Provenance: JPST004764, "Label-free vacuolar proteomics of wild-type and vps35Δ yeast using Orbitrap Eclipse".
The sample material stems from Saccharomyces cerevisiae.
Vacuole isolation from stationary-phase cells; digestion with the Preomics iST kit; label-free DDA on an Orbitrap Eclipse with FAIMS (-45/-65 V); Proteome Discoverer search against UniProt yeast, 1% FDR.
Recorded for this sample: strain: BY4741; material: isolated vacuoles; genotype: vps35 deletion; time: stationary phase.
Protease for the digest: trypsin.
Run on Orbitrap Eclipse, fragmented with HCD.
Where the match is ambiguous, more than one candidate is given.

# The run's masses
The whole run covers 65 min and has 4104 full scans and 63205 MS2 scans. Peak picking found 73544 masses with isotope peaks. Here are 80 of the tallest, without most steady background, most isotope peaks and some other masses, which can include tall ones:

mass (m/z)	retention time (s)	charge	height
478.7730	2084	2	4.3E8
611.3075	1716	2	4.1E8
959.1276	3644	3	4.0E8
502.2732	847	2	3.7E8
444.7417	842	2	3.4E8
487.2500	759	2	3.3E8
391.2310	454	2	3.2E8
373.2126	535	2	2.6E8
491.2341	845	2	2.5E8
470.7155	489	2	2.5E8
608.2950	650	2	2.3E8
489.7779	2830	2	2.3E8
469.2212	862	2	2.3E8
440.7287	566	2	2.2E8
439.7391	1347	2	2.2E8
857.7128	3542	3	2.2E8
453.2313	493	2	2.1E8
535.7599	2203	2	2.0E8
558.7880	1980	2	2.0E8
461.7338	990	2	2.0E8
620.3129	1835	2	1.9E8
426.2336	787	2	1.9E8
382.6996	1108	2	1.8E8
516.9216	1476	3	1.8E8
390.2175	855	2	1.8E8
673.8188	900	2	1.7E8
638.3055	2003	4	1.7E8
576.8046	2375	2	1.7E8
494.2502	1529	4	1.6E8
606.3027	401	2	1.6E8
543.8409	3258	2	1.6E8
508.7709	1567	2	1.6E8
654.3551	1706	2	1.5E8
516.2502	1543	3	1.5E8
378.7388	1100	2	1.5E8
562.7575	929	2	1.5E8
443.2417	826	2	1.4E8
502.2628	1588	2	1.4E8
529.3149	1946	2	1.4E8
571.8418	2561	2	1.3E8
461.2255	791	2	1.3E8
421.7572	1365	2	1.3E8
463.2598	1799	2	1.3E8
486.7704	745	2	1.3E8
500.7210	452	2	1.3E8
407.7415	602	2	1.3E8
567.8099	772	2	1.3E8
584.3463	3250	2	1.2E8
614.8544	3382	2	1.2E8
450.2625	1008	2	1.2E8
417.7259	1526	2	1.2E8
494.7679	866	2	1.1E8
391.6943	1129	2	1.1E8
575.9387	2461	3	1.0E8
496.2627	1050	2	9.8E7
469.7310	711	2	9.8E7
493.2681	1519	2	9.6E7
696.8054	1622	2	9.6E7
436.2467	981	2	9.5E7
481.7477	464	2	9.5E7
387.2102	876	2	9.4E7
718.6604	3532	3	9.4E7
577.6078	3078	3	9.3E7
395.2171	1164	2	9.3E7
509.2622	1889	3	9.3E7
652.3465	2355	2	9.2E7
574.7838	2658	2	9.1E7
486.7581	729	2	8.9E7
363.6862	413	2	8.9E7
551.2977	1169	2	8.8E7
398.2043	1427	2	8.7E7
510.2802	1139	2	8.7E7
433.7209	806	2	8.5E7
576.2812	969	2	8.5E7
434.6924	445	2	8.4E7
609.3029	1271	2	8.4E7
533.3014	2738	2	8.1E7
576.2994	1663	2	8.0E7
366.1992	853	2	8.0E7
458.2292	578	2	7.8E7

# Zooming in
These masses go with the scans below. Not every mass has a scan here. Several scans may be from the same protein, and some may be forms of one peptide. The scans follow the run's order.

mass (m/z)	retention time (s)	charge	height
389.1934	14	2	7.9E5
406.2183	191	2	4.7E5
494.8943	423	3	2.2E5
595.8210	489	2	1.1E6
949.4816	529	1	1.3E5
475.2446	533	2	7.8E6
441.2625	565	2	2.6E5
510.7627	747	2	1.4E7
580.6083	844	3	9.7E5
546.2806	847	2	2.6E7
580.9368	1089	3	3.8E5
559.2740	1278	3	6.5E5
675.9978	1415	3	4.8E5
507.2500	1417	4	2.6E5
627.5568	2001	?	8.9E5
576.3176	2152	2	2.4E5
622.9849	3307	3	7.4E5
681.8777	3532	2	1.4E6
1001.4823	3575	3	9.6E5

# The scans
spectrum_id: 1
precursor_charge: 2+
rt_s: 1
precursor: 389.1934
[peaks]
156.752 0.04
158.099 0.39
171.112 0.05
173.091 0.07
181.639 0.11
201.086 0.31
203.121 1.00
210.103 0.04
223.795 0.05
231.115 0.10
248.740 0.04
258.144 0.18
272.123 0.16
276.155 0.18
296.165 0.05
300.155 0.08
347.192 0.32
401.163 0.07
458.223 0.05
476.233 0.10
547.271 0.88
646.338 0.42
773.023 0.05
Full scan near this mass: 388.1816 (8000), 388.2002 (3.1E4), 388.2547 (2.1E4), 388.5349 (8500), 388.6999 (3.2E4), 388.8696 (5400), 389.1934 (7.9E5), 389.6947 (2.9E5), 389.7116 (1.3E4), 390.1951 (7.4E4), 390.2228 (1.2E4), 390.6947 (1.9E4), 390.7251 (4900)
Assignments:
- 276.155: y2
- 347.192: y3
- 476.233: y4
- 547.271: y5
- 646.338: y6
- 231.115: b2
- 258.144: y2-H2O
- 458.223: y4-H2O
- 203.121: a2
- 171.112: int(VA)
- 173.091: int(AE-CO)
- 201.086: int(AE)
- 272.123: int(AEA)
- 300.155: int(VAE)
- 401.163: int(AEAE)
Proposed sequence: MVAEAEK (99%)

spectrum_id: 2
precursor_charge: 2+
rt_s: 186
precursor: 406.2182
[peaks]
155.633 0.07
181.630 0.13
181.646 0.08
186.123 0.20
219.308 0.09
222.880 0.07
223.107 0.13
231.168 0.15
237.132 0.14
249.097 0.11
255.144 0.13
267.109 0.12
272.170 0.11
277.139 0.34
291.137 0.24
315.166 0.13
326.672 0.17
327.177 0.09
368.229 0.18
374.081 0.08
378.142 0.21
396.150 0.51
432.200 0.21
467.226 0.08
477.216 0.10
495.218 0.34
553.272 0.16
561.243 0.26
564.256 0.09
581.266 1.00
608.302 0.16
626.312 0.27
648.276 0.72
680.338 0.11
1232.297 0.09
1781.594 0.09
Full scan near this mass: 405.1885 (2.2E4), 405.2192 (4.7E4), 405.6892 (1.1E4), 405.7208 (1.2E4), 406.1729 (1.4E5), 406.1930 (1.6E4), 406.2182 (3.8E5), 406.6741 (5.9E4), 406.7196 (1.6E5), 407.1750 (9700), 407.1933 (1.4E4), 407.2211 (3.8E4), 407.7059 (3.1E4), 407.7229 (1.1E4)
Assignments:
- 231.168: y2
- 368.229: y3
- 626.312: y5
- 186.123: b2
- 315.166: b3
- 581.266: b5
- 291.137: b5++
- 680.338: b6
- 608.302: y5-H2O
- 553.272: a5
- 378.142: int(EEH-H2O)
- 396.150: int(EEH)
- 495.218: int(EEHV)
Proposed sequence: GKEEHVL (98%)

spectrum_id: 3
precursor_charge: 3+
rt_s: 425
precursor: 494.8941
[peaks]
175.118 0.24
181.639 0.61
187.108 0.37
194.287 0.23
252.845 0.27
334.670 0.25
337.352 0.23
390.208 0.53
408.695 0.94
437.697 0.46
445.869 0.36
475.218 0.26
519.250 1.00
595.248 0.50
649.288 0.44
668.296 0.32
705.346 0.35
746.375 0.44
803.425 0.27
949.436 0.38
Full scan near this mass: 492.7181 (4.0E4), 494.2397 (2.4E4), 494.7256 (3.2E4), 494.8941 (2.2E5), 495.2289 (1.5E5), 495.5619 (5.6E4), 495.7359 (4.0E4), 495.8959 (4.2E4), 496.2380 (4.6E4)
Assignments:
- 175.118: y1
- 390.208: y3
- 519.250: y4
- 705.346: y5
- 949.436: y7
- 475.218: y7++
- 668.296: y10++
- 445.869: y10+++
- 649.288: b5
- 408.695: y6-H2O++
- 595.248: y9-H2O++
Proposed sequence: FKEEDEK[Carboxymethyl]ESQR (75%); another sequence or form (25%)

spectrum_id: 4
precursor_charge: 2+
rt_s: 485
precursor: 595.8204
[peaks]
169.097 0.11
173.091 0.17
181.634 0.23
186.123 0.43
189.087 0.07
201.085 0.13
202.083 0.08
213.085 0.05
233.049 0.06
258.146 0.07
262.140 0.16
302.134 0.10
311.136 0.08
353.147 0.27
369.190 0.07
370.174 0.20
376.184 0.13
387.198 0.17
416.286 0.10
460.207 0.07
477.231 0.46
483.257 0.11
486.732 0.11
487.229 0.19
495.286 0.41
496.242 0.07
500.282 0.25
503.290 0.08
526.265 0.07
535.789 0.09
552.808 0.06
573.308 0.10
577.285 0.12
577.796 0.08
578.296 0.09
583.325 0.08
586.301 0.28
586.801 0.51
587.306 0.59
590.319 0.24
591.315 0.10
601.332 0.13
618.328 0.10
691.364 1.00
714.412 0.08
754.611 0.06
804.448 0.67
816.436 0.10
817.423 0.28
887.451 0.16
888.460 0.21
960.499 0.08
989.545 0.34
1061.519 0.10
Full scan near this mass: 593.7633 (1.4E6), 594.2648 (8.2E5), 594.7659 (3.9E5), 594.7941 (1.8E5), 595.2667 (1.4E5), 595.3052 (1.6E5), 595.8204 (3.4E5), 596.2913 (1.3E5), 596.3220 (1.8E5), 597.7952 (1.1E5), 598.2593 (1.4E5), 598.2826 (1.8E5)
Assignments:
- 262.140: y2
- 376.184: y3
- 477.231: y4
- 590.319: y5
- 691.364: y6
- 804.448: y7
- 495.286: y8++
- 202.083: b2
- 387.198: b3
- 500.282: b4
- 601.332: b5
- 714.412: b6
- 460.207: y4-NH3
- 369.190: b3-H2O
- 370.174: b3-NH3
- 483.257: b4-NH3
- 583.325: b5-H2O
- 587.306: parent-NH3++
Proposed sequence: SNK[Carbamidomethyl]ITITNDK (90%)

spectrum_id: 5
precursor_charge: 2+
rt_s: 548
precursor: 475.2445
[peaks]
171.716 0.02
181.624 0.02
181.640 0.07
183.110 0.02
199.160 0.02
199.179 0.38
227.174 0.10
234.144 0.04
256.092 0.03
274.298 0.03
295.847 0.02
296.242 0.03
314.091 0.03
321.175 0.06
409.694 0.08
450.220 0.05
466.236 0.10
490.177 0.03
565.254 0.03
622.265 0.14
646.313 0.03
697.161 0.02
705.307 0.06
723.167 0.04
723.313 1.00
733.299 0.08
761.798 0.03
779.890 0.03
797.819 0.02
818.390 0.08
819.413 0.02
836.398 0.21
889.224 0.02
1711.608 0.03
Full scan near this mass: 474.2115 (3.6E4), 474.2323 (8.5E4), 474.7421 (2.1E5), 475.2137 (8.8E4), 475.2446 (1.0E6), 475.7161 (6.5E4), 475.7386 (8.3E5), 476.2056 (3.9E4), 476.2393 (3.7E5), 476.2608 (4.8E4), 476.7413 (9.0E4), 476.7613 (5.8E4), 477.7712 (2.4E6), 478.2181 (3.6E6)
Assignments:
- 234.144: y2
- 321.175: y3
- 450.220: y4
- 622.265: y6
- 723.313: y7
- 836.398: y8
- 227.174: b2
- 705.307: y7-H2O
- 818.390: y8-H2O
- 409.694: y8-H2O++
- 199.179: a2
- 466.236: parent-H2O++
Proposed sequence: ILTGDESSK (99%)

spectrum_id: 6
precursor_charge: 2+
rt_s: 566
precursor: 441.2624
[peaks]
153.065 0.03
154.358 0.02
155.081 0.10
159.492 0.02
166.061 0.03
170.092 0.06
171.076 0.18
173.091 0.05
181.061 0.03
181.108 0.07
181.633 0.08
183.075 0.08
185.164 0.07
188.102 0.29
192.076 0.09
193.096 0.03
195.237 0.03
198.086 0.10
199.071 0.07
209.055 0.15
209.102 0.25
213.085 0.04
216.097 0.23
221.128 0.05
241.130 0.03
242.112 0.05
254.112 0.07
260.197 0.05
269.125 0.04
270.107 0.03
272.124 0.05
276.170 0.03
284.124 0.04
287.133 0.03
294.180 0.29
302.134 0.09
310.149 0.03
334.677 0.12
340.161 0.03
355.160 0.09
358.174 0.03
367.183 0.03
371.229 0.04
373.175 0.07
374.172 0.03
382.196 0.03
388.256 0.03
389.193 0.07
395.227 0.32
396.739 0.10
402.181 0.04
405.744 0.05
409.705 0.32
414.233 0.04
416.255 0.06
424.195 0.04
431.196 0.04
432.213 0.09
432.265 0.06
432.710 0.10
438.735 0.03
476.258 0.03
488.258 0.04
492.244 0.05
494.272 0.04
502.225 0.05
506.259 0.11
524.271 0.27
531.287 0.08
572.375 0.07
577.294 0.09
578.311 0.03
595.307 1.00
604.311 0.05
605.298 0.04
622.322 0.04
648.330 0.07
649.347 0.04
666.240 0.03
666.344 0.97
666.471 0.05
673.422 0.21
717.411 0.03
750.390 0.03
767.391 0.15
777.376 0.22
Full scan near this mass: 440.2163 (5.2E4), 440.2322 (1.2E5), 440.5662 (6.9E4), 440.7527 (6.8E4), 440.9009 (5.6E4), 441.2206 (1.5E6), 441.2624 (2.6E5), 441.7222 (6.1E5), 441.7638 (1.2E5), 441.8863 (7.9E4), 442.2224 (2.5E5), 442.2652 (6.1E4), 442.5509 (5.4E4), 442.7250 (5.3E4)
Assignments:
- 260.197: y2
- 388.256: y3
- 572.375: y5
- 673.422: y6
- 405.744: y7++
- 209.102: b2
- 310.149: b3
- 494.272: b5
- 622.322: b6
- 371.229: y3-NH3
- 396.739: y7-H2O++
- 476.258: b5-H2O
- 604.311: b6-H2O
- 605.298: b6-NH3
- 717.411: b7-H2O
- 181.108: a2
Proposed sequence: AHTAIQLK (90%)
Likely interfering peptide: NTAAETFK (2+, m/z 441.22): b2 216.097, b3 287.133, y2 294.180, b4 358.174, y3 395.227, y4 524.271, y5 595.307, y6 666.344, y7 767.391

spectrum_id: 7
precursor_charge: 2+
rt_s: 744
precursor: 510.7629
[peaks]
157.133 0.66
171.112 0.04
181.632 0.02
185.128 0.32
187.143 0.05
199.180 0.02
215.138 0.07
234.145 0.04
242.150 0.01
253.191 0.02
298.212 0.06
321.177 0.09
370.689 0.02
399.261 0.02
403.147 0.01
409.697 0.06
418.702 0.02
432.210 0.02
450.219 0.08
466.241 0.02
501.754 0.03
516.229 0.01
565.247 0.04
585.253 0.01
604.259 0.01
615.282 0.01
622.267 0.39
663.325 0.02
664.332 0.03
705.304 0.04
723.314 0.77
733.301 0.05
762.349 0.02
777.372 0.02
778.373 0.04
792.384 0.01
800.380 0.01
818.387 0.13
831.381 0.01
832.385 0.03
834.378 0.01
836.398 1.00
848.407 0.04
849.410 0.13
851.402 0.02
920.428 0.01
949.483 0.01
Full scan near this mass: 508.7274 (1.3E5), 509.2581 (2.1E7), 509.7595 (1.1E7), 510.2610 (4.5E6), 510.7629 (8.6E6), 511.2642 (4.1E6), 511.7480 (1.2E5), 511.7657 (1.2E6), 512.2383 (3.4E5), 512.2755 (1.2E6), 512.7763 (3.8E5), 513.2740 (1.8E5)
Compared with scan 5, the neutral mass is about 71.04 Da heavier. The peaks in common include scan 5's y2, y3, y4, y6, y7 and y8. Moved by the same mass: scan 5's b2 to 298.212 (b3 here).
Assignments:
- 234.145: y2
- 321.177: y3
- 450.219: y4
- 565.247: y5
- 622.267: y6
- 723.314: y7
- 836.398: y8
- 418.702: y8++
- 949.483: y9
- 185.128: b2
- 298.212: b3
- 399.261: b4
- 432.210: y4-H2O
- 604.259: y6-H2O
- 705.304: y7-H2O
- 818.387: y8-H2O
- 409.697: y8-H2O++
- 466.241: y9-H2O++
- 157.133: a2
- 501.754: parent-H2O++
- 187.143: int(LT-CO)
- 215.138: int(LT)
- 403.147: int(TGDE)
Proposed sequence: AILTGDESSK (99%)

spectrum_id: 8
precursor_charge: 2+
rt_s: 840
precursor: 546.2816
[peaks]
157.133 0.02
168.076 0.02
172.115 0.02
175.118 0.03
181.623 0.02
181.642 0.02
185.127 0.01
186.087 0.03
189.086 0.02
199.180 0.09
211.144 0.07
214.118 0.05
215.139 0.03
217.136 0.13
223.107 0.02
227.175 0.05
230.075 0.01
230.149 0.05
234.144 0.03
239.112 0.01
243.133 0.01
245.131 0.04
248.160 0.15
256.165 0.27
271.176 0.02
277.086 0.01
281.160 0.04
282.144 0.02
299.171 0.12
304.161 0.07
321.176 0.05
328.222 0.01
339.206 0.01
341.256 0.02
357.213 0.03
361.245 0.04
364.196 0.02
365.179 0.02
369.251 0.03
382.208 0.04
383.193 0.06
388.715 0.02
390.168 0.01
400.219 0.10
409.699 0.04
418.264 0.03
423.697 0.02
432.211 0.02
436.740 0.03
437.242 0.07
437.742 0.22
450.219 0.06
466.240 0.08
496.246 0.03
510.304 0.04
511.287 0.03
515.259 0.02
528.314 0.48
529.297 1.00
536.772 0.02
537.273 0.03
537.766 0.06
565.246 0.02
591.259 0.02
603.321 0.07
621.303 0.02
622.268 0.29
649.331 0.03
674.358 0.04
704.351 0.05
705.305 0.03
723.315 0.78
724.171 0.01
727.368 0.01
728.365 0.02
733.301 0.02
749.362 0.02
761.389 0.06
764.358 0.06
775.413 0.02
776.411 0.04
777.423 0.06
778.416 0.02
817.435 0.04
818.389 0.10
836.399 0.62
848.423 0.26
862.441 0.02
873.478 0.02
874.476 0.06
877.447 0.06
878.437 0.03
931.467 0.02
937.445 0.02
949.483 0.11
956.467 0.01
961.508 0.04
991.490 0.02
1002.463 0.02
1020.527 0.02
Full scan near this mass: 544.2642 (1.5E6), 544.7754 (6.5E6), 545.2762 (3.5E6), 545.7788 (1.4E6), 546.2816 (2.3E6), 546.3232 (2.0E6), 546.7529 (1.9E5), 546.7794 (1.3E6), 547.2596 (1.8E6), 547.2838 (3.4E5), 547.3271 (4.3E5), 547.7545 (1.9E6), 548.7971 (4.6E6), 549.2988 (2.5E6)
Relative to scan 7, this peptide measures about 71.04 Da heavier. The peaks in common include scan 7's y2, y3, y4, y5, y6, y7, y8 and y9. Shifted by that mass: scan 7's b2 to 256.165 (b3 here), b3 to 369.251 (b4 here).
Assignments:
- 234.144: y2
- 321.176: y3
- 450.219: y4
- 565.246: y5
- 622.268: y6
- 723.315: y7
- 836.399: y8
- 949.483: y9
- 1020.527: y10
- 256.165: b3
- 369.251: b4
- 432.211: y4-H2O
- 705.305: y7-H2O
- 818.389: y8-H2O
- 409.699: y8-H2O++
- 931.467: y9-H2O
- 466.240: y9-H2O++
- 341.256: a4
- 537.273: parent-H2O++
- 537.766: parent-NH3++
- 328.222: int(ILT)
Proposed sequence: AAILTGDESSK (99%)

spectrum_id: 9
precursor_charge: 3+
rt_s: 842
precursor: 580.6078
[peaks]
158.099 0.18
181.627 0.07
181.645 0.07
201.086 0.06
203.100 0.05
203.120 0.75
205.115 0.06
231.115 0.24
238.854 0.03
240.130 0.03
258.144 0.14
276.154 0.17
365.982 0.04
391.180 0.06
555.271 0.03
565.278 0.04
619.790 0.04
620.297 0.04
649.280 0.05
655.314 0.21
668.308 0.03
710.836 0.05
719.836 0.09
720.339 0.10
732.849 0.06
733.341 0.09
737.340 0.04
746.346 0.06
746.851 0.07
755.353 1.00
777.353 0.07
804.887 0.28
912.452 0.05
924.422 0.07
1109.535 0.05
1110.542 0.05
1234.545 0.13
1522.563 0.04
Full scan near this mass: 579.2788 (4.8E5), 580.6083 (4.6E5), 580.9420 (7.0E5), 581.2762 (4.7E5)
Assignments:
- 276.154: y2
- 391.180: y3
- 777.353: y6
- 924.422: y7
- 1109.535: y8
- 555.271: y8++
- 619.790: y9++
- 655.314: y10++
- 719.836: y11++
- 755.353: y12++
- 804.887: y13++
- 231.115: b2
- 258.144: y2-H2O
- 710.836: y11-H2O++
- 746.346: y12-H2O++
- 746.851: y12-NH3++
- 203.120: a2
- 201.086: int(AE)
- 620.297: y9++ isotope
- 720.339: y11++ isotope
- 1110.542: y8 isotope
Proposed sequence: MVAEAEK[Carbamidomethyl]FKEEDEK (90%)

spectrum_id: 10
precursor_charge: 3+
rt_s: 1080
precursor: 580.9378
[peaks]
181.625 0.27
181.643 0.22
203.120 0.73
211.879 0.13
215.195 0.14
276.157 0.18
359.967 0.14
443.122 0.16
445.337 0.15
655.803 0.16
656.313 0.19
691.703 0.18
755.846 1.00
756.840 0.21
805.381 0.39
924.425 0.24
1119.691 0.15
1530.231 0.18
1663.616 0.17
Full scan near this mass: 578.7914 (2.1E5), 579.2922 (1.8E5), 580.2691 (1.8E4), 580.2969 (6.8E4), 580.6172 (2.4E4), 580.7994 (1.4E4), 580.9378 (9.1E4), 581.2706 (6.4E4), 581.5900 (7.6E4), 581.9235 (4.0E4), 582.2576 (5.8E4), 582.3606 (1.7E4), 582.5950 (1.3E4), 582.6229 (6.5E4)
Assignments:
- 276.157: y2
- 924.425: y7
- 655.803: y10++
- 755.846: y12++
- 805.381: y13++
- 203.120: a2
Proposed sequence: MVAEAEK[Carboxymethyl]FKEEDEK (35%); another sequence or form (65%)

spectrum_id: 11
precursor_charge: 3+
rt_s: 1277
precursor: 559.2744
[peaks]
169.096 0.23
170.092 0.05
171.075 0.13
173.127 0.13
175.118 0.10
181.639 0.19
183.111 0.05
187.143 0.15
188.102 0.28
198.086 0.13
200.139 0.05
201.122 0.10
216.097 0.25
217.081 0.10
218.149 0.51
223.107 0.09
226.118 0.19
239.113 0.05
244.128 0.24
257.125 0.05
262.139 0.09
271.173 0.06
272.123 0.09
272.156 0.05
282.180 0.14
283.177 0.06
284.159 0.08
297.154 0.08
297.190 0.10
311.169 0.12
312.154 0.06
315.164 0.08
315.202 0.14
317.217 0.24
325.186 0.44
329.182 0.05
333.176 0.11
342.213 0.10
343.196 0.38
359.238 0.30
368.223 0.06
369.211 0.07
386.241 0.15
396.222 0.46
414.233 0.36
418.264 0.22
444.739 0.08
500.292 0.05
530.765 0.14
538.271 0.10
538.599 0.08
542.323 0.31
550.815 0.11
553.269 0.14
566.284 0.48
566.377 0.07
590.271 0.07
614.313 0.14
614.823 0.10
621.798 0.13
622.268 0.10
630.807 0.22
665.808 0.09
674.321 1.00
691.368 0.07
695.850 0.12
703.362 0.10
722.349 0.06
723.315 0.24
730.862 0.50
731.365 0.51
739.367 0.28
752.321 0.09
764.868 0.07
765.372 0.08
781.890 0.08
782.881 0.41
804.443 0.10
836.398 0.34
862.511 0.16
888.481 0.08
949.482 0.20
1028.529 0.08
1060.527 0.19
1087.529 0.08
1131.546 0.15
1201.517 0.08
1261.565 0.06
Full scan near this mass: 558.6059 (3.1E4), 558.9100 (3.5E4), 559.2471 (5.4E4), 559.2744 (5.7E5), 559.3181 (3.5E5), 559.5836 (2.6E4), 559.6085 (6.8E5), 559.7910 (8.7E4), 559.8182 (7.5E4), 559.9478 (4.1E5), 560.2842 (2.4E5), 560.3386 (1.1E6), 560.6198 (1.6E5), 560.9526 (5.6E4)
Assignments:
- 262.139: y2
- 333.176: y3
- 590.271: y5
- 703.362: y6
- 888.481: y7
- 444.739: y7++
- 1060.527: y9
- 530.765: y9++
- 1131.546: y10
- 566.284: y10++
- 630.807: y11++
- 674.321: y12++
- 730.862: y13++
- 216.097: b2
- 329.182: b3
- 244.128: y2-H2O
- 315.164: y3-H2O
- 621.798: y11-H2O++
- 665.808: y12-NH3++
- 722.349: y13-NH3++
- 198.086: b2-H2O
- 311.169: b3-H2O
- 312.154: b3-NH3
- 188.102: a2
- 553.269: parent-H2O+++
- 414.233: int(DK[Carbamidomethyl]L)
- 731.365: y13++ isotope
Proposed sequence: NTISEAGDK[Carbamidomethyl]LEQADK (90%)

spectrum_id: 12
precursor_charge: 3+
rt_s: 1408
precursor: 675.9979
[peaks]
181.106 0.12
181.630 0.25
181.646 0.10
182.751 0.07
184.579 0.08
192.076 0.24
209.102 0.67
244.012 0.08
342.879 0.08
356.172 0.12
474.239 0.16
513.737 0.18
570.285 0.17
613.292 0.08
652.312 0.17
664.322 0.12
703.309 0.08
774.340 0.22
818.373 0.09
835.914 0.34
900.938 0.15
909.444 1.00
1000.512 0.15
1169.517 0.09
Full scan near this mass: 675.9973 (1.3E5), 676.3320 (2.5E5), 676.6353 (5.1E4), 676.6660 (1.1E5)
Assignments:
- 474.239: y4
- 703.309: y6
- 774.340: y7
- 1000.512: y9
- 835.914: y15++
- 909.444: y16++
- 209.102: b2
- 356.172: b3
- 513.737: b9++
- 570.285: b10++
- 900.938: y16-NH3++
- 181.106: a2
Proposed sequence: AHFANDRVDIIANDQGNR (90%)

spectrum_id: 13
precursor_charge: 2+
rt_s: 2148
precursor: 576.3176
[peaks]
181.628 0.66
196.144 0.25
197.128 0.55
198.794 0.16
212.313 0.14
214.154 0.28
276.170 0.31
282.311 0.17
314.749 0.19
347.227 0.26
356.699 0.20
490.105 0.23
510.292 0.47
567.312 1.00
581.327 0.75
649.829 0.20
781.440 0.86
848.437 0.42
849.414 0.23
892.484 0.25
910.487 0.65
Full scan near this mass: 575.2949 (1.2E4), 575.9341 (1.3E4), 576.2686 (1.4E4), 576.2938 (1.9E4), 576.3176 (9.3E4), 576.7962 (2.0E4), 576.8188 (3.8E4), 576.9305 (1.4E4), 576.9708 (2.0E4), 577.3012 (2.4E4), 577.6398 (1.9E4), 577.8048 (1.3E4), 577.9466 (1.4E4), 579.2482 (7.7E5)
Assignments:
- 347.227: y3
- 510.292: y4
- 581.327: y5
- 781.440: y7
- 910.487: y8
- 892.484: y8-H2O
- 214.154: a2
- 567.312: parent-H2O++
Proposed sequence: QLESIAYSLK (99%)

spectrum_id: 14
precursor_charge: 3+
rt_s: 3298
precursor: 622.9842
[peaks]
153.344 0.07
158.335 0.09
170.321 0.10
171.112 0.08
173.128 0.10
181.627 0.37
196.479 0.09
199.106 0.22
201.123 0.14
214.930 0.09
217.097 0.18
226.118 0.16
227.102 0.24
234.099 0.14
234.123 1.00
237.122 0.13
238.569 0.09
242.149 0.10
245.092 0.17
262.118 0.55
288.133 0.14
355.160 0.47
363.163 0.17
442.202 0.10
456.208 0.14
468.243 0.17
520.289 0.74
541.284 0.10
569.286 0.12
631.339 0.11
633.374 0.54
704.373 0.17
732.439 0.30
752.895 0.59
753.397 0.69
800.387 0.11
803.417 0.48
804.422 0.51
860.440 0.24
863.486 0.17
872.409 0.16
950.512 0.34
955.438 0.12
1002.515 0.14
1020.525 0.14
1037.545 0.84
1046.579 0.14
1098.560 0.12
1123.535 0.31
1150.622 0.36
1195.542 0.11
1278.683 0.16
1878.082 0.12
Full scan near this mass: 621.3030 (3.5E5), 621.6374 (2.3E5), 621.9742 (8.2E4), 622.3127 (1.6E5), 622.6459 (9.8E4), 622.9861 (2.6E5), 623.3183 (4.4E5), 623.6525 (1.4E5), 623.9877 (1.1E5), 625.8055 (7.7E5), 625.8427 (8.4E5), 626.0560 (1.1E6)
Assignments:
- 520.289: y4
- 633.374: y5
- 732.439: y6
- 863.486: y7
- 950.512: y8
- 1037.545: y9
- 1150.622: y10
- 1278.683: y11
- 704.373: y12++
- 752.895: y13++
- 803.417: y14++
- 262.118: b2
- 363.163: b3
- 1020.525: y9-NH3
- 631.339: y11-NH3++
- 245.092: b2-NH3
- 442.202: b4-H2O
- 234.123: a2
- 171.112: int(LG)
- 173.128: int(IS-CO)
- 199.106: int(TP)
- 201.123: int(IS)
- 227.102: int(PE)
- 242.149: int(QI)
- 355.160: int(PEQ)
- 456.208: int(TPEQ)
- 468.243: int(PEQI)
- 753.397: y13++ isotope
Proposed sequence: NFTPEQISSMVLGK[Carbamidomethyl]MK (45%); NFTPEQISSMVLGKMK[Carbamidomethyl] (15%); NFTPEQISSMVLGKM[Carbamidomethyl]K (10%); another sequence or form (30%)
Same sequence; the site is what is uncertain.

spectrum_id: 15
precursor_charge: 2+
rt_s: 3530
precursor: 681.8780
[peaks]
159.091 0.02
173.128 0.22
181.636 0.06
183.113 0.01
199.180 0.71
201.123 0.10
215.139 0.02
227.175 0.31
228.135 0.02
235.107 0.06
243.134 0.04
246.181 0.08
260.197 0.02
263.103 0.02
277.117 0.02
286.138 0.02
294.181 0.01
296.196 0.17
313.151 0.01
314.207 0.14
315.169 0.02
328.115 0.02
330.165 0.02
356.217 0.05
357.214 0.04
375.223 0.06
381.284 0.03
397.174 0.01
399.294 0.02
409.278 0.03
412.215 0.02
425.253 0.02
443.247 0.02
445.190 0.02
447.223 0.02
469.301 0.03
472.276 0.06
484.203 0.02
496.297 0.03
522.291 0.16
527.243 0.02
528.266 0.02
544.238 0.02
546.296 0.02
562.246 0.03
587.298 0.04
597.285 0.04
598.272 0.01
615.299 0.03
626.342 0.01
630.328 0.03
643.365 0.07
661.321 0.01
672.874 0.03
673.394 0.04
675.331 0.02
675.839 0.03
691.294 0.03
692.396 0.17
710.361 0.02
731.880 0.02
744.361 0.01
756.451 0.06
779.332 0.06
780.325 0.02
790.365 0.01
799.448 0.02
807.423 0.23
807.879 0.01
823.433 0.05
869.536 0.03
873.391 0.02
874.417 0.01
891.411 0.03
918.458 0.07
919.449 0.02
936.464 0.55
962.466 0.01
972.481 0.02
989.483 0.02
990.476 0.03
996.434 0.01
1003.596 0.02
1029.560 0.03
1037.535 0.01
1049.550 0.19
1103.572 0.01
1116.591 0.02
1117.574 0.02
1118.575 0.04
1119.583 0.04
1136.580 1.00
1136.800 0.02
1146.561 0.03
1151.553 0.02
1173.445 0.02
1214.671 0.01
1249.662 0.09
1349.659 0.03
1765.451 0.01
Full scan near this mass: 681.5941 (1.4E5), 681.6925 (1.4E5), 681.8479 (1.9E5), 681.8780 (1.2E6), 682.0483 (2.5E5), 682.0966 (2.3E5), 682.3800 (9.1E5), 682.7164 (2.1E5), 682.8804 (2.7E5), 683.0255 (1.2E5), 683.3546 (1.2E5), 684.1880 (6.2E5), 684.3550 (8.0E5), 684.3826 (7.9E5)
Assignments:
- 246.181: y2
- 375.223: y3
- 522.291: y4
- 692.396: y6
- 807.423: y7
- 936.464: y8
- 1049.550: y9
- 1136.580: y10
- 1249.662: y11
- 227.175: b2
- 314.207: b3
- 1117.574: b10
- 357.214: y3-H2O
- 918.458: y8-H2O
- 1118.575: y10-H2O
- 296.196: b3-H2O
- 409.278: b4-H2O
- 199.180: a2
- 672.874: parent-H2O++
- 173.128: int(LS-CO)
- 183.113: int(LS-H2O)
- 201.123: int(LS)
- 215.139: int(IE-CO)
- 243.134: int(IE)
- 277.117: int(FE)
- 286.138: int(DGI)
- 330.165: int(SIE)
- 443.247: int(LSIE)
- 445.190: int(SIED)
- 447.223: int(GIFE)
- 1119.583: y10-H2O isotope
Proposed sequence: LLSIEDGIFEVK (99%)

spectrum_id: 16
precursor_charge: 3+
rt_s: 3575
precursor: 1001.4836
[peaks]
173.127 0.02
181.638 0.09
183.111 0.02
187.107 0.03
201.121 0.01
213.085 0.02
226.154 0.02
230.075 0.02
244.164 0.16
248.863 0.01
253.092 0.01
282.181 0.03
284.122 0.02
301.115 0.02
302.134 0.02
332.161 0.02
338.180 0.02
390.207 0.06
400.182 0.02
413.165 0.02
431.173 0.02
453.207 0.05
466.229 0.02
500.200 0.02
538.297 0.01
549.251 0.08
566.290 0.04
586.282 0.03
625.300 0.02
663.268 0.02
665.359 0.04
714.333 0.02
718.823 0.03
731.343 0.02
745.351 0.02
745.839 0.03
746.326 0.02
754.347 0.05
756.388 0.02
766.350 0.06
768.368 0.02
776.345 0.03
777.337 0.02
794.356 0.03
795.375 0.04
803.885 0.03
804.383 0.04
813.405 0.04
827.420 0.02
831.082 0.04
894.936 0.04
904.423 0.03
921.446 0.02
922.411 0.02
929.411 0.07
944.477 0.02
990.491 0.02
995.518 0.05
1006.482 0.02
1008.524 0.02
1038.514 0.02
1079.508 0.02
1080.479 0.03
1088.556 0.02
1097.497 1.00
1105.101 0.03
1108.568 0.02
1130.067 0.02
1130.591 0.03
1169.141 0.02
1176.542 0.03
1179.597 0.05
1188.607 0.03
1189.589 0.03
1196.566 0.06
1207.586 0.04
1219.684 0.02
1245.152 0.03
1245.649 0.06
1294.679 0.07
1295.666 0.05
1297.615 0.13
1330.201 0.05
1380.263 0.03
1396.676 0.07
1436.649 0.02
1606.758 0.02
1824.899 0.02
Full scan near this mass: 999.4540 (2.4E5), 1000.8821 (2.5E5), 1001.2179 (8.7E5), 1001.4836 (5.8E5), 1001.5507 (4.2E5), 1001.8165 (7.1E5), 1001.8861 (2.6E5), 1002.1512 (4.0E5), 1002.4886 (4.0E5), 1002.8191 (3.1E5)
Assignments:
- 390.207: y3
- 766.350: y6
- 929.411: y7
- 1097.497: y9
- 549.251: y9++
- 1196.566: y10
- 1297.615: y11
- 1396.676: y12
- 302.134: b3
- 431.173: b4
- 794.356: b7
- 922.411: b9
- 1207.586: b11
- 1436.649: b13
- 718.823: b13++
- 754.347: b14++
- 1606.758: b15
- 803.885: b15++
- 1080.479: y9-NH3
- 213.085: b2-H2O
- 284.122: b3-H2O
- 413.165: b4-H2O
- 500.200: b5-H2O
- 663.268: b6-H2O
- 776.345: b7-H2O
- 745.351: b14-H2O++
- 745.839: b14-NH3++
- 795.375: b15-NH3++
- 894.936: b17-H2O++
- 944.477: b18-H2O++
- 173.127: int(VT-CO)
- 183.111: int(VT-H2O)
- 201.121: int(VT)
- 230.075: int(ND)
- 301.115: int(NDA)
- 332.161: int(PAY)
- 400.182: int(VNDA)
- 804.383: b15++ isotope
Proposed sequence: ETAESYLGAK[Carboxymethyl]VNDAVVTVPAYFNDSQR (70%); another sequence or form (30%)

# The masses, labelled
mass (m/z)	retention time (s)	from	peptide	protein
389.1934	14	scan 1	MVAEAEK	SSA1 (or a close relative)
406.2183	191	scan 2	GKEEHVL	SSA1 (or a close relative)
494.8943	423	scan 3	FKEEDEK[Carboxymethyl]ESQR (uncertain)	SSA1 (or a close relative), if the peptide is right
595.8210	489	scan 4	SNK[Carbamidomethyl]ITITNDK	SSA1 (or a close relative)
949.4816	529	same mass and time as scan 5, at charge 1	ILTGDESSK	SSA1 (or a close relative)
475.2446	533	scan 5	ILTGDESSK	SSA1 (or a close relative)
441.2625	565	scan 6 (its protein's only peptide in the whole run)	AHTAIQLK	BDP1 (rests on one peptide)
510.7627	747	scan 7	AILTGDESSK	SSA1 (or a close relative)
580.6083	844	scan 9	MVAEAEK[Carbamidomethyl]FKEEDEK	SSA1 (or a close relative)
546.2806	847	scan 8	AAILTGDESSK	SSA1 (or a close relative)
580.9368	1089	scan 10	MVAEAEK[Carboxymethyl]FKEEDEK (only a guess)	SSA1 (or a close relative), if the peptide is right
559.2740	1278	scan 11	NTISEAGDK[Carbamidomethyl]LEQADK	SSA1 (or a close relative)
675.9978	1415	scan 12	AHFANDRVDIIANDQGNR	SSA1
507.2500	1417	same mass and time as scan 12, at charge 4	AHFANDRVDIIANDQGNR	SSA1
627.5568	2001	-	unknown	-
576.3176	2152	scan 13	QLESIAYSLK	SSA1 (or a close relative)
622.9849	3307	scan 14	NFTPEQISSMVLGK[Carbamidomethyl]MK (only a guess)	SSA1 (or a close relative), if the peptide is right
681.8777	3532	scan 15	LLSIEDGIFEVK	SSA1 (or a close relative)
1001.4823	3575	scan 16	ETAESYLGAK[Carboxymethyl]VNDAVVTVPAYFNDSQR (uncertain)	SSA1 (or a close relative), if the peptide is right

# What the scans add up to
- Scans 1, 2, 4, 5, 7, 8, 9, 11, 12, 13 and 15: 11 peptides of Heat shock protein SSA1 (SSA1, P10591). These scans cover residues 17-34, 187-193, 206-217, 374-384, 495-504, 515-528 and 538-562 of its 642 residues. 10 of the peptides could also come from a close relative. Scans 3, 10, 14 and 16 may belong here too.